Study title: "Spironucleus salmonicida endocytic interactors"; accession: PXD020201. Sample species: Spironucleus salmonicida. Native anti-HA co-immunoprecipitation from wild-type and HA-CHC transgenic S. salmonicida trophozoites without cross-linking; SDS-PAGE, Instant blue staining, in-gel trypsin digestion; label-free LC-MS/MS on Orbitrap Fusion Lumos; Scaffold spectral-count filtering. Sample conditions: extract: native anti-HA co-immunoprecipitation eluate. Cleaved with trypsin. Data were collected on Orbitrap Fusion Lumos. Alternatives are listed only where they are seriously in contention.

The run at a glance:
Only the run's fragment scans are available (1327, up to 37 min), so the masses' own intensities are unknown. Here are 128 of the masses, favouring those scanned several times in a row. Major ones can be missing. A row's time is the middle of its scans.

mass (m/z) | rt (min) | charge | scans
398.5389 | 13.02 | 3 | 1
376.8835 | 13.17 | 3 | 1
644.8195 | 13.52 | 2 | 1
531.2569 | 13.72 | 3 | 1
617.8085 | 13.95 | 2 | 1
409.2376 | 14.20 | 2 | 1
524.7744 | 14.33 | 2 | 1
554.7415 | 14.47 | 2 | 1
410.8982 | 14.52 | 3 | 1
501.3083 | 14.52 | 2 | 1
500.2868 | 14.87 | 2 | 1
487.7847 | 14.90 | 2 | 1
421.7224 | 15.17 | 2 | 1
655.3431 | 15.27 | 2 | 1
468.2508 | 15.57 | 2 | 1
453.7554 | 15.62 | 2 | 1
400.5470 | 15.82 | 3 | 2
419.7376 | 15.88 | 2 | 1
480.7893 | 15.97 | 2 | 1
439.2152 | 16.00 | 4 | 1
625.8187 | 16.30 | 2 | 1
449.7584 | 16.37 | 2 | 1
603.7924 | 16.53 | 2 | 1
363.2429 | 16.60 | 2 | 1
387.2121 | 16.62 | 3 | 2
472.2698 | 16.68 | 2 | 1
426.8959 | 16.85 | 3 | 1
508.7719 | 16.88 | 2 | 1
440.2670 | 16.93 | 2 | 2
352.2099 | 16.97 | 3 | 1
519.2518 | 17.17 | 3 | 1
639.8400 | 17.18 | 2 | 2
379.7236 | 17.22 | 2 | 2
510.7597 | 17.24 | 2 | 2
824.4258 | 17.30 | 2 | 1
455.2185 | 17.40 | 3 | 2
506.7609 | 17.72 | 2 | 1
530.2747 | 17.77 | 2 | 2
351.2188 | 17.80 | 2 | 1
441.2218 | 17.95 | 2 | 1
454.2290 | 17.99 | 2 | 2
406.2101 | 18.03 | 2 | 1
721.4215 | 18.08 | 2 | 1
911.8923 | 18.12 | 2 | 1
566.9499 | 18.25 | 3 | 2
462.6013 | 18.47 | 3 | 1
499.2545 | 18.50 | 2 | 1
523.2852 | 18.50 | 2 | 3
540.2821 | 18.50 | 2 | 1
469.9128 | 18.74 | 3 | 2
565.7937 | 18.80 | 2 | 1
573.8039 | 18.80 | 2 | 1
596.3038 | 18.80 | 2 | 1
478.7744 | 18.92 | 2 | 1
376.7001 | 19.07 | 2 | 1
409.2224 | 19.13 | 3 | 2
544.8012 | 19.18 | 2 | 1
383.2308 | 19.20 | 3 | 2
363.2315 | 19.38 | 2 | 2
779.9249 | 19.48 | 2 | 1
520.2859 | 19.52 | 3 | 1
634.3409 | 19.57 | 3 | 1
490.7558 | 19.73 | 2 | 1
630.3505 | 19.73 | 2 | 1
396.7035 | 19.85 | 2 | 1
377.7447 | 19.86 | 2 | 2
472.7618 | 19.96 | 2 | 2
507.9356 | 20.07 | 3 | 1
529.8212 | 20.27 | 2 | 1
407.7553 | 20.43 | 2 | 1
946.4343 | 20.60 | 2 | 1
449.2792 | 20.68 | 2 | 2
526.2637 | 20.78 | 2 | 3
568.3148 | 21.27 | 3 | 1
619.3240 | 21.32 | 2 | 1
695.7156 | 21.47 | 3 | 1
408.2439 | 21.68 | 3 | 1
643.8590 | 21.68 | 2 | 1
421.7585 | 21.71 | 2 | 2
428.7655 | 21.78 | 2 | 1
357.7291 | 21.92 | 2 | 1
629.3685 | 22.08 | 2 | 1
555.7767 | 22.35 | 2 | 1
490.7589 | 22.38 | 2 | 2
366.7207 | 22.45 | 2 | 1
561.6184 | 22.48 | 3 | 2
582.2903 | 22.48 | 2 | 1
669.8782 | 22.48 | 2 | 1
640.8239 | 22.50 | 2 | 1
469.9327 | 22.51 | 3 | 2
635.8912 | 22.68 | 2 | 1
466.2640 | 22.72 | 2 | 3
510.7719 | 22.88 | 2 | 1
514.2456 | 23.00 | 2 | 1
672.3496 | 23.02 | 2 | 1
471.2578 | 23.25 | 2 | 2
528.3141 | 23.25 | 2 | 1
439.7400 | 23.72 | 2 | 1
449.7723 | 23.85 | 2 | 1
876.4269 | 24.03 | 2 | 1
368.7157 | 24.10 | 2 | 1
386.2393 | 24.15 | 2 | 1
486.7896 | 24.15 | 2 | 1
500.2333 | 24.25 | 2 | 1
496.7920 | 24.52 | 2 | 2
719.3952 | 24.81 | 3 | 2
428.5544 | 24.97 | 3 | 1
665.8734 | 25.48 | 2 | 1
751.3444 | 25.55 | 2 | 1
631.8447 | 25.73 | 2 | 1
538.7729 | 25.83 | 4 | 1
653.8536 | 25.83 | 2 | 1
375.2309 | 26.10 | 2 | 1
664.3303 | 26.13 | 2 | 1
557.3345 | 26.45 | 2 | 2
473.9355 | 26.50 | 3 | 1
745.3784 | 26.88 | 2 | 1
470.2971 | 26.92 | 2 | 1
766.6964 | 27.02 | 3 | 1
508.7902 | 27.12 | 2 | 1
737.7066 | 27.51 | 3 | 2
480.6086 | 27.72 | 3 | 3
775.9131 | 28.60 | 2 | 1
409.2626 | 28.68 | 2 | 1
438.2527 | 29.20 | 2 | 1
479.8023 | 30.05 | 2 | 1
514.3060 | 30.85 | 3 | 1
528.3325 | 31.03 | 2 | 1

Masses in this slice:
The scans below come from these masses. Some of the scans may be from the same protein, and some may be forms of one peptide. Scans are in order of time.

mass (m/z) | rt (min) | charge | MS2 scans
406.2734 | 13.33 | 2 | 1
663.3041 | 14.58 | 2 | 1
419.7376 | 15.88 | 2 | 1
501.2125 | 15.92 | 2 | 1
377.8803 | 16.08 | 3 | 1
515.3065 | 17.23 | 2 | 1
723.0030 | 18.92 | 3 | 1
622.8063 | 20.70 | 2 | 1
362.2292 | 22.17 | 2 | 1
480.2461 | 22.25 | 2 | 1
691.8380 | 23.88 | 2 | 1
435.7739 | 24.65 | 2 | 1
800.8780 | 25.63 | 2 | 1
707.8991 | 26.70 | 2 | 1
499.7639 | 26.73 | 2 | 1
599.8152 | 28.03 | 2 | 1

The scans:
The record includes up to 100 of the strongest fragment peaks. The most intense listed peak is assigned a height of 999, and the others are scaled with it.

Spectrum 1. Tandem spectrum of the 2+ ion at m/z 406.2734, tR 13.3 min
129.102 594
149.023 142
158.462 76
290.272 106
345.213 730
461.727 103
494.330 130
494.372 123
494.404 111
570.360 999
Peptide: KLPKPTK (prob. 0.90)
Peaks accounted for: y1-H2O at 129.102, y3 at 345.213, y5 at 570.360

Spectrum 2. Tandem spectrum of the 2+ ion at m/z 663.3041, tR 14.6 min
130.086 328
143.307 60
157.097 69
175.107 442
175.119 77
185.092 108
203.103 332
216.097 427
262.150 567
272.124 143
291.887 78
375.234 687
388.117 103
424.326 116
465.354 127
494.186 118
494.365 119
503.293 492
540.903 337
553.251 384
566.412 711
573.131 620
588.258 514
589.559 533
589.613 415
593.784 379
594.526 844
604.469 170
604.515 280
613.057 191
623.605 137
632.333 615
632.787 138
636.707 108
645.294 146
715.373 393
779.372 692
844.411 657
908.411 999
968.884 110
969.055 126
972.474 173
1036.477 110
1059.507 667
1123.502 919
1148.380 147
Peptide: TTSQEM[+15.9949]EQLSR (prob. 0.99)
Peaks accounted for: a2 at 175.107, y1 at 175.119, b2-H2O at 185.092, b2 at 203.103, internal SQ at 216.097, y2 at 262.150, b3-H2O at 272.124, y3 at 375.234, y4 at 503.293, y9-H2O++ at 553.251, y5 at 632.333, y6-CH4SO at 715.373, y6 at 779.372, y7-CH4SO at 844.411, y7 at 908.411, y8-CH4SO at 972.474, y8 at 1036.477, y9-CH4SO at 1059.507, y9 at 1123.502

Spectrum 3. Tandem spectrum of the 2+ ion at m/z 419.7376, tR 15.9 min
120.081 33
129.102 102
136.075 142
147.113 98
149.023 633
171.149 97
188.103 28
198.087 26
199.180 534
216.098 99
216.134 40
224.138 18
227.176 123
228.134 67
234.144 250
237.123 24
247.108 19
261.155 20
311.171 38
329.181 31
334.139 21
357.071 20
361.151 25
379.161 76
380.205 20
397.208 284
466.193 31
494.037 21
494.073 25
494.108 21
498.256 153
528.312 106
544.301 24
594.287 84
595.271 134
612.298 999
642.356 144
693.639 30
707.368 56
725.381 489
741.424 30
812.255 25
Peptide: IINTYSK (prob. 0.99)
Peaks accounted for: y1-H2O at 129.102, immonium Y at 136.075, y1 at 147.113, internal NT-CO at 188.103, internal NT-H2O at 198.087, a2 at 199.180, internal NT at 216.098, y2-H2O at 216.134, b2 at 227.176, internal IN at 228.134, y2 at 234.144, internal INT-H2O at 311.171, internal INT at 329.181, internal NTY-H2O at 361.151, internal NTY at 379.161, y3 at 397.208, internal NTYS at 466.193, y4 at 498.256, y5-H2O at 594.287, y5-NH3 at 595.271, y5 at 612.298, y6-H2O at 707.368, y6 at 725.381

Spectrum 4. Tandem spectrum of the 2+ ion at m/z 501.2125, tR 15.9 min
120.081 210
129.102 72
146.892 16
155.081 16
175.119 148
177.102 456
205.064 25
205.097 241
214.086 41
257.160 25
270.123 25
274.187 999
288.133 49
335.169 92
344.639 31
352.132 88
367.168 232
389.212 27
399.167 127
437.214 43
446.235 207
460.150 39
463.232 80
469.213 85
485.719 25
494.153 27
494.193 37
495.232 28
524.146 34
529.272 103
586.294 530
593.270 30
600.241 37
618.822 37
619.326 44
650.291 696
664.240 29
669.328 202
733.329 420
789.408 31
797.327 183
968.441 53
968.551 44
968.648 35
Peptide: GFM[+15.9949]GM[+15.9949]GDVR (prob. 0.99)
Peaks accounted for: immonium F at 120.081, y1 at 175.119, a2 at 177.102, internal M[+15.9949]G at 205.064, b2 at 205.097, y2-NH3 at 257.160, y2 at 274.187, y5-H2O++ at 288.133, b3 at 352.132, y7-CH4SO++ at 367.168, y3 at 389.212, y7++ at 399.167, y4 at 446.235, parent-CH4SO++ at 469.213, y5-CH4SO at 529.272, y6-CH4SO at 586.294, y5 at 593.270, y6 at 650.291, b7-CH4SO at 664.240, y7-CH4SO at 733.329, y7 at 797.327

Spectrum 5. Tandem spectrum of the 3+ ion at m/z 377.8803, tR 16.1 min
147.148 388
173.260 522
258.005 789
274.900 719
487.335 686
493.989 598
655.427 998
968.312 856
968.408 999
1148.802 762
Peptide: FSQNPAAIKR (prob. 0.60)
Peaks accounted for: y4 at 487.335, y6 at 655.427

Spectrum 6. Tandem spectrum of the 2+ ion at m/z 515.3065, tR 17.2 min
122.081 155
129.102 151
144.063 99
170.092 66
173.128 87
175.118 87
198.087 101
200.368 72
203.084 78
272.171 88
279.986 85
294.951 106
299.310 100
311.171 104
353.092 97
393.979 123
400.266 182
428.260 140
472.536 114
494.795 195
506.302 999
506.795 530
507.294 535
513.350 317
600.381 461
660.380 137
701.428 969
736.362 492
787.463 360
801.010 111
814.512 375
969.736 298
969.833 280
Peptide: QSITSLKPR (prob. 0.99)
Peaks accounted for: y1 at 175.118, b2-H2O at 198.087, y2 at 272.171, b3-H2O at 311.171, y3 at 400.266, parent-H2O++ at 506.302, parent-NH3++ at 506.795, parent-NH3++ isotope at 507.294, y4 at 513.350, y5 at 600.381, y6 at 701.428, y7 at 814.512

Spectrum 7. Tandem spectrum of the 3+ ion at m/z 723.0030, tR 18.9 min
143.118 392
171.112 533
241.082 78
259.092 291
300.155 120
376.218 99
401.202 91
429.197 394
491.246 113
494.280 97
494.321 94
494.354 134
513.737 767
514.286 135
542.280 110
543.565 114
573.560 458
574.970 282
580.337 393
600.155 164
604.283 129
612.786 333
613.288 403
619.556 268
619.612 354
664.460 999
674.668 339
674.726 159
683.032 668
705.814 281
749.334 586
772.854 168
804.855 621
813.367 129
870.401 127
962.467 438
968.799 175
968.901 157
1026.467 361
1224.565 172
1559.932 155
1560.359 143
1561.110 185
Peptide: GLEEIQSGEPTPGPHM[+15.9949]DTQK (prob. 0.98)
Peaks accounted for: a2 at 143.118, b2 at 171.112, internal EE-H2O at 241.082, internal EE at 259.092, b3 at 300.155, y3 at 376.218, a4 at 401.202, b4 at 429.197, y4 at 491.246, y9++ at 513.737, a5 at 514.286, b5 at 542.280, y11++ at 612.786, y11++ isotope at 613.288, y13++ at 705.814, y14++ at 749.334, y15-NH3++ at 804.855, y15++ at 813.367, y9-CH4SO at 962.467, y9 at 1026.467, y11 at 1224.565

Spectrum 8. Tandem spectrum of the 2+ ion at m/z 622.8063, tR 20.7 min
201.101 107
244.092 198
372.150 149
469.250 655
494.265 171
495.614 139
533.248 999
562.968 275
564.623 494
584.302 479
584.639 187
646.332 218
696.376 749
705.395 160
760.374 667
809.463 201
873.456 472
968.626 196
Peptide: GANELNLPNM[+15.9949]R (prob. 0.90)
Peaks accounted for: b4 at 372.150, y4-CH4SO at 469.250, y4 at 533.248, y5 at 646.332, y6-CH4SO at 696.376, y6 at 760.374, y7-CH4SO at 809.463, y7 at 873.456

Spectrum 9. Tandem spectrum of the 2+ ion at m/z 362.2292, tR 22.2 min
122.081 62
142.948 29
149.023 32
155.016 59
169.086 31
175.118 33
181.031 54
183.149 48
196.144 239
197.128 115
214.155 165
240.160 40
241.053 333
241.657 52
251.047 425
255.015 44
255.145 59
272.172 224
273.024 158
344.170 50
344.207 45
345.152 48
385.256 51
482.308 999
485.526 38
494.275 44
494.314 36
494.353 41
Peptide: unknown

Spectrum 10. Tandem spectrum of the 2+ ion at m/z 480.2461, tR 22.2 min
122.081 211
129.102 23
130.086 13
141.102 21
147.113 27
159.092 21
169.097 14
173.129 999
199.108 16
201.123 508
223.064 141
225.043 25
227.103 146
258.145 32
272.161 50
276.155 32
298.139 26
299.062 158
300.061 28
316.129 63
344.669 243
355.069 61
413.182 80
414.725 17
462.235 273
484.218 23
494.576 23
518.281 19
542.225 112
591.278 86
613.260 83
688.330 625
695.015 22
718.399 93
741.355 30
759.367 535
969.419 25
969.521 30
Peptide: SLAPEWEK (prob. 0.99)
Peaks accounted for: y1-H2O at 129.102, y1-NH3 at 130.086, internal AP-CO at 141.102, y1 at 147.113, immonium W at 159.092, internal AP at 169.097, a2 at 173.129, internal PE-CO at 199.108, b2 at 201.123, internal PE at 227.103, y2-H2O at 258.145, b3 at 272.161, y2 at 276.155, internal APE at 298.139, internal EW at 316.129, y5++ at 344.669, internal PEW at 413.182, y3 at 462.235, internal APEW at 484.218, internal PEWE at 542.225, y4 at 591.278, y5 at 688.330, y6-H2O at 741.355, y6 at 759.367

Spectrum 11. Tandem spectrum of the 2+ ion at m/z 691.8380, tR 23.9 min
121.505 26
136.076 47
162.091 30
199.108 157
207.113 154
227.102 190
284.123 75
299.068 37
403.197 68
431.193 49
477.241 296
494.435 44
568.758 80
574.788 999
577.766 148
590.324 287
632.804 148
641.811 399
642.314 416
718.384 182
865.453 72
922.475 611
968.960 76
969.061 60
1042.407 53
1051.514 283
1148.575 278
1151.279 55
Peptide: YAPEGFQLSGASR (prob. 0.99)
Peaks accounted for: immonium Y at 136.076, internal PE-CO at 199.108, a2 at 207.113, internal PE at 227.102, internal PEG at 284.123, internal PEGF at 431.193, y5 at 477.241, y11++ at 574.788, y6 at 590.324, y7 at 718.384, y8 at 865.453, y9 at 922.475, y10 at 1051.514, y11 at 1148.575

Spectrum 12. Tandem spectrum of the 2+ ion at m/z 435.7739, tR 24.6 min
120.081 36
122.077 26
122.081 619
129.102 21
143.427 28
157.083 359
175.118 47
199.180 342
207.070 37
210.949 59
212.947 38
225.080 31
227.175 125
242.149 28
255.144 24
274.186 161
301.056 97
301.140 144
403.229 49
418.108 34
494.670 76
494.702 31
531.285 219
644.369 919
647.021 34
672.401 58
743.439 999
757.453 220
Peptide: IILQQQK (prob. 0.35); or IIQLEVR (prob. 0.35)
Different peptides fit this precursor.
Fragments explained for the leading candidate: y1-H2O at 129.102, a2 at 199.180, b2 at 227.175, y3 at 403.229, y4 at 531.285, y5 at 644.369, y6 at 757.453

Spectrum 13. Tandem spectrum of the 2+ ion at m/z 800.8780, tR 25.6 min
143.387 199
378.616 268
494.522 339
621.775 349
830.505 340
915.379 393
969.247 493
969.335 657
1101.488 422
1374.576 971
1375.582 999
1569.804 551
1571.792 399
Peptide: LISGESVYEFDGER (prob. 0.60)
Peaks accounted for: y7 at 915.379, y9 at 1101.488, y12 at 1374.576, y12 isotope at 1375.582

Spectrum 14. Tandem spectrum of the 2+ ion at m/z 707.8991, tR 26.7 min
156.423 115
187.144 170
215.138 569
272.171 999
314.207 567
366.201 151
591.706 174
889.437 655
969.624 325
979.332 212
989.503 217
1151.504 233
Peptide: TLVLVSTVTNDPR (prob. 0.90)
Peaks accounted for: a2 at 187.144, b2 at 215.138, y2 at 272.171, b3 at 314.207, y8 at 889.437

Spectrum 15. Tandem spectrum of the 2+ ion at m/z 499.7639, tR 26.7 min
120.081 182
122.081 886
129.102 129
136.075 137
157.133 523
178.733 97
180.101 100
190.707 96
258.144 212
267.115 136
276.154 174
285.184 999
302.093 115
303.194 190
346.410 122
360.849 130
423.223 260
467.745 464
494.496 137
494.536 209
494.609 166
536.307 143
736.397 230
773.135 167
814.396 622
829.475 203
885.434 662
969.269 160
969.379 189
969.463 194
Peptide: LADYLFEK (prob. 0.99)
Peaks accounted for: immonium F at 120.081, y1-H2O at 129.102, immonium Y at 136.075, a2 at 157.133, y2-H2O at 258.144, y2 at 276.154, y3 at 423.223, y4 at 536.307, y6 at 814.396, y7 at 885.434

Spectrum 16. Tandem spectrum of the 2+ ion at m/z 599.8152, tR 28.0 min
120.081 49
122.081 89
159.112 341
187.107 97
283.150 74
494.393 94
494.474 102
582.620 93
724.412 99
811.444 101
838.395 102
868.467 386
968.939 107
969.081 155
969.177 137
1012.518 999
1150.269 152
Peptide: SVGSGSFGVVFR (prob. 0.90)
Peaks accounted for: immonium F at 120.081, a2 at 159.112, b2 at 187.107, y6 at 724.412, y7 at 811.444, y8 at 868.467, y10 at 1012.518

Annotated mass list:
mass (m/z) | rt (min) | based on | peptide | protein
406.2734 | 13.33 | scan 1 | KLPKPTK | Tetratricopeptide repeat-containing protein (A0A9P8S158)
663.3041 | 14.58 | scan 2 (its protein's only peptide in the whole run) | TTSQEM[+15.9949]EQLSR | Uncharacterized protein (V6LR74) (rests on one peptide)
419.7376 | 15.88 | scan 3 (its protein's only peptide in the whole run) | IINTYSK | Protein kinase domain-containing protein (V6M4J3) (rests on one peptide)
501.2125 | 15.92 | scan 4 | GFM[+15.9949]GM[+15.9949]GDVR | Uncharacterized protein (V6LER0)
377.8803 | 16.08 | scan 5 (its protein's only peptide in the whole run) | FSQNPAAIKR (uncertain) | Alpha-tubulin N-acetyltransferase (V6LPE1), if the peptide is right (rests on one peptide)
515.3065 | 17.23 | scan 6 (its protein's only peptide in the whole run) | QSITSLKPR | Ribosomal protein L7 (V6LIX3) (rests on one peptide)
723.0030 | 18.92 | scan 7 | GLEEIQSGEPTPGPHM[+15.9949]DTQK | Uncharacterized protein (V6LER0)
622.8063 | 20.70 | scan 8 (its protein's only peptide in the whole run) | GANELNLPNM[+15.9949]R | Cytoplasmic tRNA 2-thiolation protein (V6LE47) (rests on one peptide)
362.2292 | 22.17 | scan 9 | unknown | -
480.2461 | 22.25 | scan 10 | SLAPEWEK | Protein disulfide isomerase (V6LFY9)
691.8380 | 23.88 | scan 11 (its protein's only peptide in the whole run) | YAPEGFQLSGASR | Uncharacterized protein (A0A9P8LS33) (rests on one peptide)
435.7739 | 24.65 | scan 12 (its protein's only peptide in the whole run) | IILQQQK (only a guess) | Uncharacterized protein (V6LES4), if the peptide is right (rests on one peptide)
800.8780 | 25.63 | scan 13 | LISGESVYEFDGER (uncertain) | Protein disulfide isomerase (V6LFY9), if the peptide is right
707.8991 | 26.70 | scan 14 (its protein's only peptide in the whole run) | TLVLVSTVTNDPR | Ribosomal protein L18 (V6LY20) (rests on one peptide)
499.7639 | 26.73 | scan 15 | LADYLFEK | Annexin (V6LSY3)
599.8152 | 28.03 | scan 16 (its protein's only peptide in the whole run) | SVGSGSFGVVFR | Kinase, CMGC GSK (V6LF43) (rests on one peptide)

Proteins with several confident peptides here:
- Scans 4 and 7: 2 peptides of Uncharacterized protein (SS50377_17318, V6LER0). These scans cover residues 64-83 and 259-267 of its 269 residues.